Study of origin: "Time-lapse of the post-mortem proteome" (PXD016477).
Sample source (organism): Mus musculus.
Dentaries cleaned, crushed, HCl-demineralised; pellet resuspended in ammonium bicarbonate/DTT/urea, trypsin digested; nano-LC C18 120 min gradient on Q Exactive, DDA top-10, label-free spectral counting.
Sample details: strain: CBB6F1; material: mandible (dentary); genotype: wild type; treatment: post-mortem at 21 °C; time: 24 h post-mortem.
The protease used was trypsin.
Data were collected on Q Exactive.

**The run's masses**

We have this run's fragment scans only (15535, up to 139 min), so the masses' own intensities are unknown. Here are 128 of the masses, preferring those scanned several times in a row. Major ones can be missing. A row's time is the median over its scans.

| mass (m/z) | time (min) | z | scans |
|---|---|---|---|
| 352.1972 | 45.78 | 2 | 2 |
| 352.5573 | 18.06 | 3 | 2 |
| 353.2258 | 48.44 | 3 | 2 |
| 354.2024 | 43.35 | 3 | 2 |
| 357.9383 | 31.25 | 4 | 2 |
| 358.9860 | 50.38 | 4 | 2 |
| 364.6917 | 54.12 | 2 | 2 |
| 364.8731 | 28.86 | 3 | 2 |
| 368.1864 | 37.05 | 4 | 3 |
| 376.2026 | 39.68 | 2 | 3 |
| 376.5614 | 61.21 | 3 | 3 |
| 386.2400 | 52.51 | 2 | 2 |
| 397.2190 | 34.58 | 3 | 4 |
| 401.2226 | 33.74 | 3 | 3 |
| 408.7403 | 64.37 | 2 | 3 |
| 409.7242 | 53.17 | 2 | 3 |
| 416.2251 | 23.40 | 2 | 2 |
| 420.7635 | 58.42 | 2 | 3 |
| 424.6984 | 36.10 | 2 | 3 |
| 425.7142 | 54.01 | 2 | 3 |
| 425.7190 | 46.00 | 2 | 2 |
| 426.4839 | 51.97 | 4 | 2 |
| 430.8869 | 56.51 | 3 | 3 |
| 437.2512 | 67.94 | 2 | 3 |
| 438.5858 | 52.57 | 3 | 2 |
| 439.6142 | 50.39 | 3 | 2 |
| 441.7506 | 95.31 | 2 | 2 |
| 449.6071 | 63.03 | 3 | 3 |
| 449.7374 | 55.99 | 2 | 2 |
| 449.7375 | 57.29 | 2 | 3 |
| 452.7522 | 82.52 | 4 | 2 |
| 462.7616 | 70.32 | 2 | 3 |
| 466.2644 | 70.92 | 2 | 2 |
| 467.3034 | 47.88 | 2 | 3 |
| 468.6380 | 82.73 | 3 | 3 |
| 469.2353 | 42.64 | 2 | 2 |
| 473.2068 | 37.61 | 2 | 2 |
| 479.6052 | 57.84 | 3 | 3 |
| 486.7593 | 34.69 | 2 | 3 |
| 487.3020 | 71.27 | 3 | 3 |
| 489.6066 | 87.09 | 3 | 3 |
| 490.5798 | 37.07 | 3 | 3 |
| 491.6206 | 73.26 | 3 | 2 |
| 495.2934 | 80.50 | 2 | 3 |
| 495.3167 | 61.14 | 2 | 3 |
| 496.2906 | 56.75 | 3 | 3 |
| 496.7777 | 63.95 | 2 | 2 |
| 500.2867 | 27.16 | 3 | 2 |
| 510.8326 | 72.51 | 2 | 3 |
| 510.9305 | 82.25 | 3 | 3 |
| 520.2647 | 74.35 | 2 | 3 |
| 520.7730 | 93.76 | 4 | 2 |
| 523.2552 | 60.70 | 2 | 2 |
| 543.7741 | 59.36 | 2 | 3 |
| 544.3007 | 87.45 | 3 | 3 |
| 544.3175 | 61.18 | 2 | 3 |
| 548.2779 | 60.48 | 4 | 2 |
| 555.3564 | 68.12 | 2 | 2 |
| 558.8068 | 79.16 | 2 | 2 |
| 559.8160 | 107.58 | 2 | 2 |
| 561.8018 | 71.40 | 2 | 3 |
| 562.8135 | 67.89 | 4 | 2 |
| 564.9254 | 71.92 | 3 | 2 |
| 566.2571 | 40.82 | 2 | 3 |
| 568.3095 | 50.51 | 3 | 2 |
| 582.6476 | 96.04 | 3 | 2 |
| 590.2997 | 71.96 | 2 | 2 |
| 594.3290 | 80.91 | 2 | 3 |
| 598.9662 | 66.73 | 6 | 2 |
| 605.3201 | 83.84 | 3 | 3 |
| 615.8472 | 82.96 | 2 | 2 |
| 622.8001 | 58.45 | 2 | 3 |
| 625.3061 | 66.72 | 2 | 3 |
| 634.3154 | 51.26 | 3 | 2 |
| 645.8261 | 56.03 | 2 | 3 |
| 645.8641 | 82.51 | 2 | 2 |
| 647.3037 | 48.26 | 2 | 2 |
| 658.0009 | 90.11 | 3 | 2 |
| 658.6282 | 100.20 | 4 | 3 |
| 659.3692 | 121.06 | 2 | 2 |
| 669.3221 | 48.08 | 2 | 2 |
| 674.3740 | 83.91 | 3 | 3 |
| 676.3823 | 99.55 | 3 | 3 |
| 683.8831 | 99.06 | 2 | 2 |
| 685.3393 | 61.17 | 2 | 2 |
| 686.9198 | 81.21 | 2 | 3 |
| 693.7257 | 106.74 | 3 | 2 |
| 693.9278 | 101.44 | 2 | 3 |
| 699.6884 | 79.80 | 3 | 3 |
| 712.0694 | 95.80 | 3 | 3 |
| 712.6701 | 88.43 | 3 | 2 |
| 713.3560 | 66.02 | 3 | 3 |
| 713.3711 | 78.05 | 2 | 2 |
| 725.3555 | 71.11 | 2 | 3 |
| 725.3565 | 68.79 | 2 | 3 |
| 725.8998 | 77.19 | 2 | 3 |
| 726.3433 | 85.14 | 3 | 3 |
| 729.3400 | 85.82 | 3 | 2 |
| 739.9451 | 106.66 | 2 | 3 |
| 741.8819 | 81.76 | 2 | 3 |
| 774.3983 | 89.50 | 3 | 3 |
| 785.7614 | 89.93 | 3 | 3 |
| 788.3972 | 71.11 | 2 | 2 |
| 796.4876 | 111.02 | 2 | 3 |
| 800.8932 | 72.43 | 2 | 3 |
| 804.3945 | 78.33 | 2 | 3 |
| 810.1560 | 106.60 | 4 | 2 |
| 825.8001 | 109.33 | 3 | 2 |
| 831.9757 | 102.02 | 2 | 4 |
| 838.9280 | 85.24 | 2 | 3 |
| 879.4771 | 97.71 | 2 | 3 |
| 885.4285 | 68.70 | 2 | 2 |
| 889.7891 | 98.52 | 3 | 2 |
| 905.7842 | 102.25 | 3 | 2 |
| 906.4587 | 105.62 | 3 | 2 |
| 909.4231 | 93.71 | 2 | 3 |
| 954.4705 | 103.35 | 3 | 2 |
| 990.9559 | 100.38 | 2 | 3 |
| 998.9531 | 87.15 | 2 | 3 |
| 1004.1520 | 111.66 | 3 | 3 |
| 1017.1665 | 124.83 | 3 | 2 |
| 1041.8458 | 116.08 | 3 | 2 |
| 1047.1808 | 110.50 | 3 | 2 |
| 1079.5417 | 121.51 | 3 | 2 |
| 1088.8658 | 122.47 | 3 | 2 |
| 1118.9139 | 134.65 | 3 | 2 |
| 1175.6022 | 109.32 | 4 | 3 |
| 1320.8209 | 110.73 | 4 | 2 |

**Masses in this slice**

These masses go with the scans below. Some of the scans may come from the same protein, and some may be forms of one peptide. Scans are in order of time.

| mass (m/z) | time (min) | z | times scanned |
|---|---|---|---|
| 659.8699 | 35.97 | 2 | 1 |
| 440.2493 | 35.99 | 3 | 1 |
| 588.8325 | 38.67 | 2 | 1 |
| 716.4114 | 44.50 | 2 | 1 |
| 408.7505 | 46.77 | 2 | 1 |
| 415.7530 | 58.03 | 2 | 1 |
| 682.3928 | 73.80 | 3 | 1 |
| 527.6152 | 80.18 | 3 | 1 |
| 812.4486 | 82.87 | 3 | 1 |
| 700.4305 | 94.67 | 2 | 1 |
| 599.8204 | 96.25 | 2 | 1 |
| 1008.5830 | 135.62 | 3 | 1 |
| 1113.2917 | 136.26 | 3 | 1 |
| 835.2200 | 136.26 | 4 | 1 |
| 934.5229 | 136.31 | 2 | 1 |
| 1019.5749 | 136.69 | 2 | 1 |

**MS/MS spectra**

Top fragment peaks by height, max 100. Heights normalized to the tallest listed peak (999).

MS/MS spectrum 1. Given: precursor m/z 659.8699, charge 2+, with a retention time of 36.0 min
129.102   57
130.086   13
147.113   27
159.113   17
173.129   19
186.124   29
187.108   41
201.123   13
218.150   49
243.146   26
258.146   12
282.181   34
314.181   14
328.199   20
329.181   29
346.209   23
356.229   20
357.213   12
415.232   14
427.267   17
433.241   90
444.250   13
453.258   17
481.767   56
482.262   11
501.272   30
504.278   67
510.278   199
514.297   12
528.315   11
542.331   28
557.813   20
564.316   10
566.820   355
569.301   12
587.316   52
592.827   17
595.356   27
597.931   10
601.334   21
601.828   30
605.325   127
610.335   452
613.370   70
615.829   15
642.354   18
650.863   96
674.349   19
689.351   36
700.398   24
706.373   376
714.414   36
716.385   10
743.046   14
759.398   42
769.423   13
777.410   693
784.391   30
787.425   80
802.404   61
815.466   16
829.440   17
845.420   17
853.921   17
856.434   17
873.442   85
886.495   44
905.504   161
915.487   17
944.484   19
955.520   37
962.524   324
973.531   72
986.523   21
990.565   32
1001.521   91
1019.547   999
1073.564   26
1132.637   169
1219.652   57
Likeliest peptide: VSLGGKATTASQAK (confident)
Protein: Serpin H1 (Serpinh1, P19324)
Explained peaks: 147.113: y1 | 218.150: y2 | 346.209: y3 | 433.241: y4 | 504.278: y5 | 605.325: y6 | 706.373: y7 | 777.410: y8 | 905.504: y9 | 453.258: y9^2+ | 962.524: y10 | 481.767: y10^2+ | 1019.547: y11 | 510.278: y11^2+ | 1132.637: y12 | 566.820: y12^2+ | 610.335: y13^2+ | 187.108: b2 | 357.213: b4 | 542.331: b6 | 613.370: b7 | 714.414: b8 | 815.466: b9 | 886.495: b10 | 973.531: b11 | 129.102: y1-18 | 130.086: y1-17 | 201.123: y2-17 | 328.199: y3-18 | 329.181: y3-17 | 415.232: y4-18 | 587.316: y6-18 | 689.351: y7-17 | 759.398: y8-18 | 444.250: y9-18^2+ | 501.272: y11-18^2+ | 557.813: y12-18^2+ | 601.334: y13-18^2+ | 601.828: y13-17^2+ | 282.181: b3-18 | 595.356: b7-18 | 955.520: b11-18 | 159.113: a2 | 650.863: parent-18^2+ | 186.124: internal GK | 243.146: internal GGK | 258.146: internal SLG | 314.181: internal GGKA | 356.229: internal LGGK

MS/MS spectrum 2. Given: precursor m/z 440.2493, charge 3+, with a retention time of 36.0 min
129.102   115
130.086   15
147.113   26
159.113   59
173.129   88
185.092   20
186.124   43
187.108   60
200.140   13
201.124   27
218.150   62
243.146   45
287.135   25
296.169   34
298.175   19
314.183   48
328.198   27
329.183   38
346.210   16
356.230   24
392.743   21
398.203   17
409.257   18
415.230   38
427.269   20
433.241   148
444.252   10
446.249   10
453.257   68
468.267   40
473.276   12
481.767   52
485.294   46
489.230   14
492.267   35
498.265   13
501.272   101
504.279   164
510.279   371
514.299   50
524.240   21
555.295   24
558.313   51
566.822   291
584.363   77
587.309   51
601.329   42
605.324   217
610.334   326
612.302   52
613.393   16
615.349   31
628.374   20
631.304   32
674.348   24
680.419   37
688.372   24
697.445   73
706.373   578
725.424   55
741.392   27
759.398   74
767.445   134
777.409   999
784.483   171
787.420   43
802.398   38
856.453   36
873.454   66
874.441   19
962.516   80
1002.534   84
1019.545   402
Same neutral mass as scan 1, at another charge and at about the same time. The peaks in common include scan 1's y8, y9^2+, y10, y10^2+, y11, y11^2+, y12^2+ and y13^2+.
Likeliest peptide: VSLGGKATTASQAK (confident)
Protein: Serpin H1 (Serpinh1, P19324)
Explained peaks: 147.113: y1 | 218.150: y2 | 346.210: y3 | 433.241: y4 | 504.279: y5 | 605.324: y6 | 706.373: y7 | 777.409: y8 | 453.257: y9^2+ | 962.516: y10 | 481.767: y10^2+ | 1019.545: y11 | 510.279: y11^2+ | 566.822: y12^2+ | 610.334: y13^2+ | 187.108: b2 | 129.102: y1-18 | 130.086: y1-17 | 200.140: y2-18 | 201.124: y2-17 | 328.198: y3-18 | 329.183: y3-17 | 415.230: y4-18 | 587.309: y6-18 | 759.398: y8-18 | 444.252: y9-18^2+ | 1002.534: y11-17 | 501.272: y11-18^2+ | 558.313: y12-17^2+ | 601.329: y13-18^2+ | 159.113: a2 | 186.124: internal GK | 243.146: internal GGK | 287.135: internal ASQ | 314.183: internal GGKA | 356.230: internal LGGK

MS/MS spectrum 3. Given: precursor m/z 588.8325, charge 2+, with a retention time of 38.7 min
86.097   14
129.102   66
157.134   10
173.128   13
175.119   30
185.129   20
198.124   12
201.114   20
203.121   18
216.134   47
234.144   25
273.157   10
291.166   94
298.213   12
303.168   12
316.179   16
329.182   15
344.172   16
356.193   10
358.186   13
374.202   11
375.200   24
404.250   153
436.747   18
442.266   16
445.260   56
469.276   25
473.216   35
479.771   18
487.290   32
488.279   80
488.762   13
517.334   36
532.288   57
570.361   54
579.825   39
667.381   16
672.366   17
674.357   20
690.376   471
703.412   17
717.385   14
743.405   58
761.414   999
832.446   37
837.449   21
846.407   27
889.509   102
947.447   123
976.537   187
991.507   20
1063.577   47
Likeliest peptide: LSSKATTLAER (confident)
Protein: Serpin H1 (Serpinh1, P19324)
Explained peaks: 175.119: y1 | 375.200: y3 | 488.279: y4 | 690.376: y6 | 761.414: y7 | 889.509: y8 | 445.260: y8^2+ | 976.537: y9 | 1063.577: y10 | 532.288: y10^2+ | 487.290: b5 | 743.405: y7-18 | 436.747: y8-17^2+ | 479.771: y9-18^2+ | 469.276: b5-18 | 672.366: b7-17 | 173.128: a2 | 579.825: parent-18^2+ | 157.134: internal LA-28 | 185.129: internal LA | 198.124: internal SK-18 | 216.134: internal SK | 303.168: internal SSK | 374.202: internal SSKA | 86.097: Imm-L/I

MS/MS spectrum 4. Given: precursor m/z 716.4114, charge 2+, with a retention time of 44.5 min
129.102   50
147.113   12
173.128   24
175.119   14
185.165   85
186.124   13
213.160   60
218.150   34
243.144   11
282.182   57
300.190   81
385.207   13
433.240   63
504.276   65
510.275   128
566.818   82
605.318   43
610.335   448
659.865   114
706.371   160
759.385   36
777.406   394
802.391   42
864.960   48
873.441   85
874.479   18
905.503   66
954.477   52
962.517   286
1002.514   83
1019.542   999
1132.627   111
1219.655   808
Compared with scan 2, the neutral mass is about 113.08 Da heavier. Recurring here: scan 2's y6, y7, y8, y10, y11, y11^2+, y12^2+ and y13^2+. Shifted by that mass: scan 2's b2 to 300.190 (b3 here).
Likeliest peptide: LVSLGGKATTASQAK (confident)
Protein: Serpin H1 (Serpinh1, P19324)
Explained peaks: 147.113: y1 | 218.150: y2 | 433.240: y4 | 504.276: y5 | 605.318: y6 | 706.371: y7 | 777.406: y8 | 905.503: y9 | 962.517: y10 | 1019.542: y11 | 510.275: y11^2+ | 1132.627: y12 | 566.818: y12^2+ | 1219.655: y13 | 610.335: y13^2+ | 659.865: y14^2+ | 213.160: b2 | 300.190: b3 | 129.102: y1-18 | 759.385: y8-18 | 1002.514: y11-17 | 282.182: b3-18 | 185.165: a2 | 186.124: internal GK | 243.144: internal GGK

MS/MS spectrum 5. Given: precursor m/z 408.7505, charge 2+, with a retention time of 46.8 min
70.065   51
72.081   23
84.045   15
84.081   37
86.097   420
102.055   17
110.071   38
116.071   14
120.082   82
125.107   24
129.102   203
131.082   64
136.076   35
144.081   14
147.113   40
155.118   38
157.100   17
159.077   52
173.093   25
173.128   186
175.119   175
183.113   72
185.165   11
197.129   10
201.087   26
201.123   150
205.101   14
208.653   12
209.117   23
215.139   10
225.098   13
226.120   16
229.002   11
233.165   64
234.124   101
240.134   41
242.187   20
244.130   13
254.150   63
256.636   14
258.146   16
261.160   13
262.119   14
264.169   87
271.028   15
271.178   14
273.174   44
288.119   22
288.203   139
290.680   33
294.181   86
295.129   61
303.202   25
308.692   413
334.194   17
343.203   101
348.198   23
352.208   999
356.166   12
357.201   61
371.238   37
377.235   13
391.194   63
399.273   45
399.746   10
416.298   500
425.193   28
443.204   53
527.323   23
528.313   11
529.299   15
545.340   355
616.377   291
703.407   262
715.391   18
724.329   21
Likeliest peptide: LSAEKLR (confident)
Protein: Serpin H1 (Serpinh1, P19324)
Explained peaks: 175.119: y1 | 288.203: y2 | 416.298: y3 | 545.340: y4 | 273.174: y4^2+ | 616.377: y5 | 308.692: y5^2+ | 703.407: y6 | 352.208: y6^2+ | 201.123: b2 | 529.299: b5 | 271.178: y2-17 | 399.273: y3-17 | 528.313: y4-17 | 264.169: y4-18^2+ | 343.203: y6-18^2+ | 183.113: b2-18 | 254.150: b3-18 | 256.636: b5-17^2+ | 173.128: a2 | 399.746: parent-18^2+ | 131.082: internal SA-28 | 159.077: internal SA | 173.093: internal AE-28 | 201.087: internal AE | 240.134: internal EK-18 | 242.187: internal KL | 258.146: internal EK | 288.119: internal SAE | 84.045: Imm-E-18 | 84.081: Imm-K-17 | 86.097: Imm-L/I | 102.055: Imm-E

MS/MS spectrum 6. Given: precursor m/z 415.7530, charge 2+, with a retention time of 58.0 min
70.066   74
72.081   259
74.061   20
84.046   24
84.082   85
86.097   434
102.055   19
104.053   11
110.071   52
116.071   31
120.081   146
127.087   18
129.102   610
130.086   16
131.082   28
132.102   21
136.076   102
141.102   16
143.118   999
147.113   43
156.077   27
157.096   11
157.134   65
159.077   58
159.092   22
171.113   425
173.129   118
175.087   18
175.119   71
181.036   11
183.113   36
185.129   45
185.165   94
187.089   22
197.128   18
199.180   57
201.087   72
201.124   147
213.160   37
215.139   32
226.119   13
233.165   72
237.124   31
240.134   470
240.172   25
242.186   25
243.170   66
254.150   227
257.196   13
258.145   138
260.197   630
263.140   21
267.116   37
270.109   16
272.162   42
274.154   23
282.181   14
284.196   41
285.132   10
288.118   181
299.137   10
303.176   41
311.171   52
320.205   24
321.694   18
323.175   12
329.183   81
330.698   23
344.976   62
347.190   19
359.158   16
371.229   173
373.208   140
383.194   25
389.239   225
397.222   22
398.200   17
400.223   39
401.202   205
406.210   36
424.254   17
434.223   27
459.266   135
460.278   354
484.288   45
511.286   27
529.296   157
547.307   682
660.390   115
Likeliest peptide: AVLSAEKL (confident)
Protein: Serpin H1 (Serpinh1, P19324)
Explained peaks: 132.102: y1 | 260.197: y2 | 389.239: y3 | 460.278: y4 | 547.307: y5 | 274.154: y5^2+ | 660.390: y6 | 330.698: y6^2+ | 171.113: b2 | 284.196: b3 | 371.229: b4 | 242.186: y2-18 | 243.170: y2-17 | 529.296: y5-18 | 321.694: y6-18^2+ | 424.254: b5-18 | 143.118: a2 | 131.082: internal SA-28 | 159.077: internal SA | 173.129: internal LS-28 | 183.113: internal LS-18 | 185.165: internal VL-28 | 201.087: internal AE | 201.124: internal LS | 213.160: internal VL | 240.134: internal EK-18 | 254.150: internal LSA-18 | 258.145: internal EK | 270.109: internal SAE-18 | 272.162: internal LSA | 288.118: internal SAE | 311.171: internal AEK-18 | 329.183: internal AEK | 401.202: internal LSAE | 72.081: Imm-V | 84.082: Imm-K-17 | 86.097: Imm-L/I | 102.055: Imm-E

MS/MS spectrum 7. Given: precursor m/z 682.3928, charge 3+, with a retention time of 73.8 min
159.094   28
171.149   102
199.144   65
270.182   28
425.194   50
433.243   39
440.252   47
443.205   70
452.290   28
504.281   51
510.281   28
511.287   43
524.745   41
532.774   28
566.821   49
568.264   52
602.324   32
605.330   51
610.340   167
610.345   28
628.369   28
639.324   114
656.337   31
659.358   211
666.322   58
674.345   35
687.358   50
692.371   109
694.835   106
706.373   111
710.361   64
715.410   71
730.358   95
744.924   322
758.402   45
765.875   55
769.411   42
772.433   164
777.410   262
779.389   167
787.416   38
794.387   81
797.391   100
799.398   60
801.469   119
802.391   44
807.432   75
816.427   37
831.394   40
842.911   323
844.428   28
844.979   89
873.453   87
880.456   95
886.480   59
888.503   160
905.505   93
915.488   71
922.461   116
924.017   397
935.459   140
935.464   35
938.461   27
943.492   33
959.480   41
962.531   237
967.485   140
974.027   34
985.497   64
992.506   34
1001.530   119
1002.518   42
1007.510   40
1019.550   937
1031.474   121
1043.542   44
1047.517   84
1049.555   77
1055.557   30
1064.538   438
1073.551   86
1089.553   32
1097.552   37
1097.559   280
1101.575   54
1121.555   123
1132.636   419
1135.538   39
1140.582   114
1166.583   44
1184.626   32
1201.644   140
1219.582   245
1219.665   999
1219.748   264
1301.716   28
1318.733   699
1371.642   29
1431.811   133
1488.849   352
Against scan 4, the neutral mass is about 613.35 Da heavier. The peaks in common include that scan's y9, y10, y11, y11^2+, y12, y12^2+, y13 and y13^2+.
Likeliest peptide: VVASSLGLVSLGGKATTASQAK (confident)
Protein: Serpin H1 (Serpinh1, P19324)
Explained peaks: 433.243: y4 | 504.281: y5 | 605.330: y6 | 706.373: y7 | 777.410: y8 | 905.505: y9 | 962.531: y10 | 1019.550: y11 | 510.281: y11^2+ | 1132.636: y12 | 566.821: y12^2+ | 1219.665: y13 | 610.340: y13^2+ | 1318.733: y14 | 1431.811: y15 | 1488.849: y16 | 744.924: y16^2+ | 801.469: y17^2+ | 844.979: y18^2+ | 888.503: y19^2+ | 924.017: y20^2+ | 199.144: b2 | 270.182: b3 | 1001.530: y11-18 | 1002.518: y11-17 | 1201.644: y13-18 | 1301.716: y14-17 | 171.149: a2

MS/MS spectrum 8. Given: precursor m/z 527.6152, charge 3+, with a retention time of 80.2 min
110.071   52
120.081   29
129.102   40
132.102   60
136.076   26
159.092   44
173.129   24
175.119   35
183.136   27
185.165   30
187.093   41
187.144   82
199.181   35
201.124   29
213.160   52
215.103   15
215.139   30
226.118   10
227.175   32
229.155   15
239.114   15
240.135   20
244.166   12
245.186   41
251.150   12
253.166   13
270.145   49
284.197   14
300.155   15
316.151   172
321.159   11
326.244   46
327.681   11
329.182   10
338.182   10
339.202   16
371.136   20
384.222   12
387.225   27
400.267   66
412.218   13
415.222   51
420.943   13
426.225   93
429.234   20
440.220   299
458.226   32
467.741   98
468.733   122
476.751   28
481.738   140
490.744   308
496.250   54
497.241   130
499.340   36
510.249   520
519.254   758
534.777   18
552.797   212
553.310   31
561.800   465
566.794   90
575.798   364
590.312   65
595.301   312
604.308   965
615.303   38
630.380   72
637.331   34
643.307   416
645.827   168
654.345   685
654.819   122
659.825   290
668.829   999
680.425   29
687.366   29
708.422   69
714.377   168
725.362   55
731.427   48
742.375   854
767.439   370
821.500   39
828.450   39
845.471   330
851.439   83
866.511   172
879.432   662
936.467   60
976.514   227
Likeliest peptide: LRDEEVHTGLGELL (confident)
Protein: Serpin H1 (Serpinh1, P19324)
Explained peaks: 132.102: y1 | 245.186: y2 | 643.307: b5 | 742.375: b6 | 879.432: b7 | 440.220: b7^2+ | 490.744: b8^2+ | 519.254: b9^2+ | 575.798: b10^2+ | 604.308: b11^2+ | 668.829: b12^2+ | 227.175: y2-18 | 253.166: b2-17 | 496.250: b4-18 | 497.241: b4-17 | 481.738: b8-18^2+ | 510.249: b9-18^2+ | 566.794: b10-18^2+ | 595.301: b11-18^2+ | 659.825: b12-18^2+ | 714.377: a6 | 851.439: a7 | 239.114: internal HT | 300.155: internal LGE | 329.182: internal TGLG | 338.182: internal VHT | 110.071: Imm-H

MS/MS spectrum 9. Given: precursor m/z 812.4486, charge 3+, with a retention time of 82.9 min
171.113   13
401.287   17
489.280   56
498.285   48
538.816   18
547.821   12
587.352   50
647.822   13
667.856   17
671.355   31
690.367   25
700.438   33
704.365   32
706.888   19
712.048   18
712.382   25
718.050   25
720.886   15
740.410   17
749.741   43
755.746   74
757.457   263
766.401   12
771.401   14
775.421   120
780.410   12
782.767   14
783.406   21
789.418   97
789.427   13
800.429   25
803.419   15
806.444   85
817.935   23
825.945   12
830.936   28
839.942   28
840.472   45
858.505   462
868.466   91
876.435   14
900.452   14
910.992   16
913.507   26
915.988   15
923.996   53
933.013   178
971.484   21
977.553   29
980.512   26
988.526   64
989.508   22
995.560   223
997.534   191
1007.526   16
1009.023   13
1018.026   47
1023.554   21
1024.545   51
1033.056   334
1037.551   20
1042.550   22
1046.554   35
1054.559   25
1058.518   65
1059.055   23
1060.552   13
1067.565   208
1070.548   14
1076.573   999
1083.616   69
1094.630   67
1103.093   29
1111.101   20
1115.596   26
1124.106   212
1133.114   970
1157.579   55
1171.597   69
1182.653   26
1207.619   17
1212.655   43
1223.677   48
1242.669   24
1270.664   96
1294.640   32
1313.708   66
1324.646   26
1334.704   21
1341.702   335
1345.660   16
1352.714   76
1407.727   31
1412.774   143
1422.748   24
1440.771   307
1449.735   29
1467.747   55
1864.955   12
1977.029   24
Against scan 6, the neutral mass is about 1604.83 Da heavier. The peaks in common include scan 6's b2. Moved by the same mass, divided by the ion's charge: scan 6's y5^2+ to 1076.573 (y19^2+ here), y6^2+ to 1133.114 (y20^2+ here).
Likeliest peptide: AVLSAEKLRDEEVHTGLGELLR (confident)
Protein: Serpin H1 (Serpinh1, P19324)
Explained peaks: 401.287: y3 | 587.352: y5 | 700.438: y6 | 757.457: y7 | 858.505: y8 | 995.560: y9 | 498.285: y9^2+ | 1094.630: y10 | 547.821: y10^2+ | 1223.677: y11 | 1352.714: y12 | 1467.747: y13 | 933.013: y16^2+ | 997.534: y17^2+ | 1033.056: y18^2+ | 1076.573: y19^2+ | 718.050: y19^3+ | 1133.114: y20^2+ | 755.746: y20^3+ | 1182.653: y21^2+ | 171.113: b2 | 1083.616: b10 | 1212.655: b11 | 1341.702: b12 | 671.355: b12^2+ | 1440.771: b13 | 720.886: b13^2+ | 789.418: b14^2+ | 839.942: b15^2+ | 1018.026: b19^2+ | 977.553: y9-18 | 489.280: y9-18^2+ | 538.816: y10-18^2+ | 1334.704: y12-18 | 667.856: y12-18^2+ | 1449.735: y13-18 | 803.419: y14-18^2+ | 1977.029: y17-17 | 988.526: y17-18^2+ | 1024.545: y18-17^2+ | 1067.565: y19-18^2+ | 1124.106: y20-18^2+ | 1422.748: b13-18 | 712.382: b13-17^2+ | 780.410: b14-18^2+ | 830.936: b15-18^2+ | 915.988: b17-18^2+ | 1009.023: b19-18^2+ | 1313.708: a12 | 1412.774: a13 | 806.444: parent-18^3+

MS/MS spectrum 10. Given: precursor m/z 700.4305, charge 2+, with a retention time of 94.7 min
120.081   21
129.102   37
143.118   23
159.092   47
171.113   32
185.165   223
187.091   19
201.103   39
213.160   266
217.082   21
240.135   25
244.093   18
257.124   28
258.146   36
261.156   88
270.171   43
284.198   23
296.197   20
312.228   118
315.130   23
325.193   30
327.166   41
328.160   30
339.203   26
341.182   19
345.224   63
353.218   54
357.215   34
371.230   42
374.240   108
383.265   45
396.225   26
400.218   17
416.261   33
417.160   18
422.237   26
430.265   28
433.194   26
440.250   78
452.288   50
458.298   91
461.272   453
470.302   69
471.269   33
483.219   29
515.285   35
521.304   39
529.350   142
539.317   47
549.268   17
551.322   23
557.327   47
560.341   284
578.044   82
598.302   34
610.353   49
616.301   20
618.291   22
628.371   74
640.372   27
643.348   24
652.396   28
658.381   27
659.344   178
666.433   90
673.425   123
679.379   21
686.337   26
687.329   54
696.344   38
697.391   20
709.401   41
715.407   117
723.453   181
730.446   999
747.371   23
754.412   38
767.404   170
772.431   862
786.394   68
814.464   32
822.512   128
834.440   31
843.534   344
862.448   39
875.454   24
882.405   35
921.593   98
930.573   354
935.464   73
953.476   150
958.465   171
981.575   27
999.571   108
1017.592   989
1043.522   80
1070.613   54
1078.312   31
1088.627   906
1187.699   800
Likeliest peptide: LVVASSLGLVSLGGK (confident)
Protein: Serpin H1 (Serpinh1, P19324)
Explained peaks: 261.156: y3 | 374.240: y4 | 461.272: y5 | 560.341: y6 | 673.425: y7 | 730.446: y8 | 843.534: y9 | 1017.592: y11 | 1088.627: y12 | 1187.699: y13 | 213.160: b2 | 312.228: b3 | 383.265: b4 | 470.302: b5 | 557.327: b6 | 129.102: y1-18 | 357.215: y4-17 | 1070.613: y12-18 | 452.288: b5-18 | 539.317: b6-18 | 822.512: b9-18 | 185.165: a2 | 143.118: internal VA-28 | 171.113: internal VA | 240.135: internal VAS-18 | 258.146: internal VAS | 284.198: internal LGL | 371.230: internal SLGL

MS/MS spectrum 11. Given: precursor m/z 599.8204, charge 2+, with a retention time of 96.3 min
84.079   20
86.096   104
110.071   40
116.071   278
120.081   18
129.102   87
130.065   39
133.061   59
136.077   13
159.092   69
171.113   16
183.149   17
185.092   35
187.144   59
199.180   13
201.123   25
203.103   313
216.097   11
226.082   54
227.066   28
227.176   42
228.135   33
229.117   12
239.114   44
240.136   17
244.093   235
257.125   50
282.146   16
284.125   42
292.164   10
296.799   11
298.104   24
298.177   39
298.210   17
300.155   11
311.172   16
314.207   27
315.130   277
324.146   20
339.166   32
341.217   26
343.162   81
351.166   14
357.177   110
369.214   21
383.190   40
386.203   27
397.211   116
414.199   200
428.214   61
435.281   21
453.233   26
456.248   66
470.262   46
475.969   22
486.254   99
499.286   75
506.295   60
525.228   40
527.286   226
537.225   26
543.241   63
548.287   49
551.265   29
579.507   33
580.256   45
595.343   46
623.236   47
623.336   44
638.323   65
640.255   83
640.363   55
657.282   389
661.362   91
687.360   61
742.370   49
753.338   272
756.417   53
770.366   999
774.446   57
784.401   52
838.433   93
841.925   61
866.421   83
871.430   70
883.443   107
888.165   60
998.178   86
Likeliest peptide: DQAVENILLSP (confident)
Protein: Serpin H1 (Serpinh1, P19324)
Explained peaks: 116.071: y1 | 203.103: y2 | 244.093: b2 | 315.130: b3 | 414.199: b4 | 543.241: b5 | 657.282: b6 | 770.366: b7 | 185.092: y2-18 | 298.177: y3-18 | 226.082: b2-18 | 227.066: b2-17 | 298.104: b3-17 | 525.228: b5-18 | 640.255: b6-17 | 753.338: b7-17 | 866.421: b8-17 | 216.097: a2 | 386.203: a4 | 742.370: a7 | 171.113: internal AV | 199.180: internal IL-28 | 201.123: internal LS | 227.176: internal IL | 228.135: internal NI | 229.117: internal VE | 282.146: internal AVE-18 | 300.155: internal AVE | 314.207: internal LLS | 339.166: internal ENI-18 | 341.217: internal NIL | 343.162: internal VEN | 357.177: internal ENI | 428.214: internal QAVE | 456.248: internal VENI | 470.262: internal ENIL | 86.096: Imm-L/I

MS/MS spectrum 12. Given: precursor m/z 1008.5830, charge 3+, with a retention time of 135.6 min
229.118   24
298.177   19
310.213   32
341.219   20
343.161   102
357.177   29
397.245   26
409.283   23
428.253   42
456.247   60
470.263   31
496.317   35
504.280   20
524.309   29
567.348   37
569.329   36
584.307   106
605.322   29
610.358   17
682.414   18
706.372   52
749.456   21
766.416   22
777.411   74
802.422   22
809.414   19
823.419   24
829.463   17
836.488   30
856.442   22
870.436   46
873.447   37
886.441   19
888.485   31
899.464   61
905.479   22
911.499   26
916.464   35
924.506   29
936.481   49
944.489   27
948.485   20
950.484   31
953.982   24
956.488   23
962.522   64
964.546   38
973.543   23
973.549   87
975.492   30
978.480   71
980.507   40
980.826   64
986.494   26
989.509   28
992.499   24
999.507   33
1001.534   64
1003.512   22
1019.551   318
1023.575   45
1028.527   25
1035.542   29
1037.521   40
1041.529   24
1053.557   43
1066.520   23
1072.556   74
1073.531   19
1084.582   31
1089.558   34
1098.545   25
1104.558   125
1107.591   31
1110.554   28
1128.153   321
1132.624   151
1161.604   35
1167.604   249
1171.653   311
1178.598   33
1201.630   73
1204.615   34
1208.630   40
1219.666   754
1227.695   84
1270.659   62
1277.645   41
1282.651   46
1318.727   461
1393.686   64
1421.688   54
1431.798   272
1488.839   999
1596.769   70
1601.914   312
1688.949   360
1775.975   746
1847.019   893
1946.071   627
Compared with scan 7, this peptide measures about 978.57 Da heavier. The peaks in common include scan 7's y10, y11, y12, y13, y14, y15, y16 and y19^2+.
Likeliest peptide: VENILLSPLVVASSLGLVSLGGKATTASQAK (confident)
Protein: Serpin H1 (Serpinh1, P19324)
Explained peaks: 504.280: y5 | 605.322: y6 | 706.372: y7 | 777.411: y8 | 962.522: y10 | 1019.551: y11 | 1132.624: y12 | 1219.666: y13 | 1318.727: y14 | 1431.798: y15 | 1488.839: y16 | 1601.914: y17 | 1688.949: y18 | 1775.975: y19 | 888.485: y19^2+ | 1847.019: y20 | 1946.071: y21 | 973.549: y21^2+ | 1128.153: y24^2+ | 1171.653: y25^2+ | 229.118: b2 | 343.161: b3 | 456.247: b4 | 569.329: b5 | 682.414: b6 | 1001.534: y11-18 | 1201.630: y13-18 | 964.546: y21-18^2+ | 428.253: a4 | 298.177: internal LSP | 310.213: internal PLV | 341.219: internal NIL | 357.177: internal ENI | 397.245: internal SPLV | 409.283: internal PLVV | 470.263: internal ENIL | 567.348: internal PLVVAS

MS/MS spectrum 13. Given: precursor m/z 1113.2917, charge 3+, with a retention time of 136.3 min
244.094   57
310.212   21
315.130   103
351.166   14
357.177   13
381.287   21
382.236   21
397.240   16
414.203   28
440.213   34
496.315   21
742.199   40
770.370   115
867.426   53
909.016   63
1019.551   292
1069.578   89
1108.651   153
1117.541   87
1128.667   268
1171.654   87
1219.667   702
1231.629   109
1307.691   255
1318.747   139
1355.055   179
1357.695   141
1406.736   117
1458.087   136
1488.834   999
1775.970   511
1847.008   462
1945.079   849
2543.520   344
Against scan 12, this peptide measures about 314.13 Da heavier. Recurring here: that scan's y11, y13, y14, y16, y19, y20 and y25^2+. Moved by the same mass: that scan's b4 to 770.370 (b7 here).
Likeliest peptide: DQAVENILLSPLVVASSLGLVSLGGKATTASQAK (fairly confident)
Protein: Serpin H1 (Serpinh1, P19324)
Explained peaks: 1019.551: y11 | 1219.667: y13 | 1318.747: y14 | 1488.834: y16 | 1775.970: y19 | 1847.008: y20 | 1171.654: y25^2+ | 244.094: b2 | 315.130: b3 | 414.203: b4 | 770.370: b7 | 310.212: internal PLV | 357.177: internal ENI

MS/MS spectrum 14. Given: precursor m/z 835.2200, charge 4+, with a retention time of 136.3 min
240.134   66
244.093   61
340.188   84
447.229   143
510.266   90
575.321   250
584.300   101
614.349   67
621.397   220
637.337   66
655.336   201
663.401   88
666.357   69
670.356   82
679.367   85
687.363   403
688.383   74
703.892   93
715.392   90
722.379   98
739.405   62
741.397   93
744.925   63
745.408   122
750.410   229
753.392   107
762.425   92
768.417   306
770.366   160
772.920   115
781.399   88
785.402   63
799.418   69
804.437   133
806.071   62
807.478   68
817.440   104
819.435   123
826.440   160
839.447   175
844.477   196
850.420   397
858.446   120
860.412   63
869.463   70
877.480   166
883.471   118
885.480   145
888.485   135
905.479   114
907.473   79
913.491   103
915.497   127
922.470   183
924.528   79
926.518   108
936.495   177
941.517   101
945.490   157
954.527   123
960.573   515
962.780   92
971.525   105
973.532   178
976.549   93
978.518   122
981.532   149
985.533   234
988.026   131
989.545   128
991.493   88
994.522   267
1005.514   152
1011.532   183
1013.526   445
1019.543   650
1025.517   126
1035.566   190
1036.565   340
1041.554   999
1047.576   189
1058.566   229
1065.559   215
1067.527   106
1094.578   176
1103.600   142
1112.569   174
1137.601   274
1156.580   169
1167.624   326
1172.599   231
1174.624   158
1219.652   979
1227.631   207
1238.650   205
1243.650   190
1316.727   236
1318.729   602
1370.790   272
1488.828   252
The same neutral mass as scan 13, at another charge and at about the same time. Shared peaks include scan 13's b2, b7, y11, y13, y14 and y16.
Likeliest peptide: DQAVENILLSPLVVASSLGLVSLGGKATTASQAK (fairly confident)
Protein: Serpin H1 (Serpinh1, P19324)
Explained peaks: 1019.543: y11 | 510.266: y11^2+ | 1219.652: y13 | 1318.729: y14 | 1488.828: y16 | 744.925: y16^2+ | 888.485: y19^2+ | 973.532: y21^2+ | 244.093: b2 | 770.366: b7 | 1316.727: b27^2+ | 945.490: y10-17 | 915.497: y20-17^2+ | 978.518: b9-18 | 1065.559: b10-18

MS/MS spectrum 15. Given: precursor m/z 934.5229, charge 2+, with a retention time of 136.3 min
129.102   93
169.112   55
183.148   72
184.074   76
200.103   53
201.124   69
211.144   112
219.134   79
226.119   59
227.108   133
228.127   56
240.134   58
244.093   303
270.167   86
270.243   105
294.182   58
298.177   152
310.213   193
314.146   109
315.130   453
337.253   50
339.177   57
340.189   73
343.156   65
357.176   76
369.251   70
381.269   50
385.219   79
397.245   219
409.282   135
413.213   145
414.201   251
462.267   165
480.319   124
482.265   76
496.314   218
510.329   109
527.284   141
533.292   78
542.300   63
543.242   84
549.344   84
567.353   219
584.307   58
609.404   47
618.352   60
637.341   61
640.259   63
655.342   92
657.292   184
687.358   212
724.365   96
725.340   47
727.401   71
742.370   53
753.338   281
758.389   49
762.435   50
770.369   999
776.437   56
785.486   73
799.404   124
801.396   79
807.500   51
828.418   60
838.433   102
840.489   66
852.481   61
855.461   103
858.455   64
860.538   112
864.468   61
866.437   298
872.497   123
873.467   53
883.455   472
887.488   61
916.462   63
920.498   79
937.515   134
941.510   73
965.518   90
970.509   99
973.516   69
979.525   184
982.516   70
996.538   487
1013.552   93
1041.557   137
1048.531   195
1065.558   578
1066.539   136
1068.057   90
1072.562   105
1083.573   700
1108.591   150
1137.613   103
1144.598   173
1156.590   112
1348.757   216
Against scan 11, the neutral mass is about 669.41 Da heavier. Shared peaks include scan 11's b2, b3, b4, b5, b6 and b7. Shifted by that mass: scan 11's y1 to 785.486 (y8 here).
Likeliest peptide: DQAVENILLSPLVVASSL (confident)
Protein: Serpin H1 (Serpinh1, P19324)
Explained peaks: 219.134: y2 | 785.486: y8 | 244.093: b2 | 315.130: b3 | 414.201: b4 | 543.242: b5 | 657.292: b6 | 770.369: b7 | 883.455: b8 | 996.538: b9 | 1083.573: b10 | 201.124: y2-18 | 640.259: b6-17 | 753.338: b7-17 | 866.437: b8-17 | 979.525: b9-17 | 1065.558: b10-18 | 1066.539: b10-17 | 742.370: a7 | 855.461: a8 | 183.148: internal PL-28 | 200.103: internal QA | 211.144: internal PL | 298.177: internal LSP | 310.213: internal PLV | 357.176: internal ENI | 397.245: internal SPLV | 409.282: internal PLVV | 480.319: internal PLVVA | 567.353: internal PLVVAS

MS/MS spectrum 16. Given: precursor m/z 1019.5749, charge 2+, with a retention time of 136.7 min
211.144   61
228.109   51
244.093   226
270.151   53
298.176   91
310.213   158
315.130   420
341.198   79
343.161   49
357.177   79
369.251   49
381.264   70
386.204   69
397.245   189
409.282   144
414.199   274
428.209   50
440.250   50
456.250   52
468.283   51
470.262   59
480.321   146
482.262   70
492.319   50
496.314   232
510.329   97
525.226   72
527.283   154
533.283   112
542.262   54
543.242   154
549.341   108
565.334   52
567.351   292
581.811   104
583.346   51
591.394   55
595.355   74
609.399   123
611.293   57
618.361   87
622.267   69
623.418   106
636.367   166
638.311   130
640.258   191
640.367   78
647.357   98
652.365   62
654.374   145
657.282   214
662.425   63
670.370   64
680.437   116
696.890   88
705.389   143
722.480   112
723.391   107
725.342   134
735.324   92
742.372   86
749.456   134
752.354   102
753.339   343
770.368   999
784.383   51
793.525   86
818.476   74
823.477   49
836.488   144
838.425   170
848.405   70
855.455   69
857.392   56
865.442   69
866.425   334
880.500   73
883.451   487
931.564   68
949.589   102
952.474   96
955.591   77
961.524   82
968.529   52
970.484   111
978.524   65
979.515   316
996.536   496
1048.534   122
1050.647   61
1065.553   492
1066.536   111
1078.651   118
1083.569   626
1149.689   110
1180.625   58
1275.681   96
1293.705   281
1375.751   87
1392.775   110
Relative to scan 15, this peptide measures about 170.10 Da heavier. The peaks in common include that scan's b3, b4, b5, b6, b7, b8, b9 and b10. Moved by the same mass: scan 15's y8 to 955.591 (y10 here).
Likeliest peptide: DQAVENILLSPLVVASSLGL (confident)
Protein: Serpin H1 (Serpinh1, P19324)
Explained peaks: 955.591: y10 | 244.093: b2 | 315.130: b3 | 414.199: b4 | 543.242: b5 | 657.282: b6 | 770.368: b7 | 883.451: b8 | 996.536: b9 | 1083.569: b10 | 1180.625: b11 | 1293.705: b12 | 1392.775: b13 | 525.226: b5-18 | 640.258: b6-17 | 752.354: b7-18 | 753.339: b7-17 | 865.442: b8-18 | 866.425: b8-17 | 978.524: b9-18 | 979.515: b9-17 | 1065.553: b10-18 | 1066.536: b10-17 | 1375.751: b13-17 | 386.204: a4 | 742.372: a7 | 855.455: a8 | 211.144: internal PL | 298.176: internal LSP | 310.213: internal PLV | 343.161: internal VEN | 357.177: internal ENI | 397.245: internal SPLV | 409.282: internal PLVV | 470.262: internal ENIL | 480.321: internal PLVVA | 567.351: internal PLVVAS

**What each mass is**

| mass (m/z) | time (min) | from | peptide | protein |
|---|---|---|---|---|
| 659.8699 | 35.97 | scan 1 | VSLGGKATTASQAK | Serpinh1 |
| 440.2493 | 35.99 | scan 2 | VSLGGKATTASQAK | Serpinh1 |
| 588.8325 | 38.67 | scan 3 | LSSKATTLAER | Serpinh1 |
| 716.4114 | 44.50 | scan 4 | LVSLGGKATTASQAK | Serpinh1 |
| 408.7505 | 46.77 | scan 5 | LSAEKLR | Serpinh1 |
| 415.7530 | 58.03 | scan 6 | AVLSAEKL | Serpinh1 |
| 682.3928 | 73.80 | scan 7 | VVASSLGLVSLGGKATTASQAK | Serpinh1 |
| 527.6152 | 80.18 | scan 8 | LRDEEVHTGLGELL | Serpinh1 |
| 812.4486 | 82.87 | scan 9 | AVLSAEKLRDEEVHTGLGELLR | Serpinh1 |
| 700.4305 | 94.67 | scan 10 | LVVASSLGLVSLGGK | Serpinh1 |
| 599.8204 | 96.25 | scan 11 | DQAVENILLSP | Serpinh1 |
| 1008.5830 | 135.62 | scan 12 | VENILLSPLVVASSLGLVSLGGKATTASQAK | Serpinh1 |
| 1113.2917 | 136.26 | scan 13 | DQAVENILLSPLVVASSLGLVSLGGKATTASQAK | Serpinh1 |
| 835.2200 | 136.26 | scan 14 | DQAVENILLSPLVVASSLGLVSLGGKATTASQAK | Serpinh1 |
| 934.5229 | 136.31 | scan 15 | DQAVENILLSPLVVASSL | Serpinh1 |
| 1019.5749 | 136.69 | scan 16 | DQAVENILLSPLVVASSLGL | Serpinh1 |

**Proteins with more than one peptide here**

- Scans 1, 2, 3, 4, 5, 6, 7, 8, 9, 10, 11, 12, 13, 14, 15 and 16: 14 peptides of Serpin H1 (Serpinh1, P19324). These scans cover residues 35-45 and 60-115 of its 417 residues.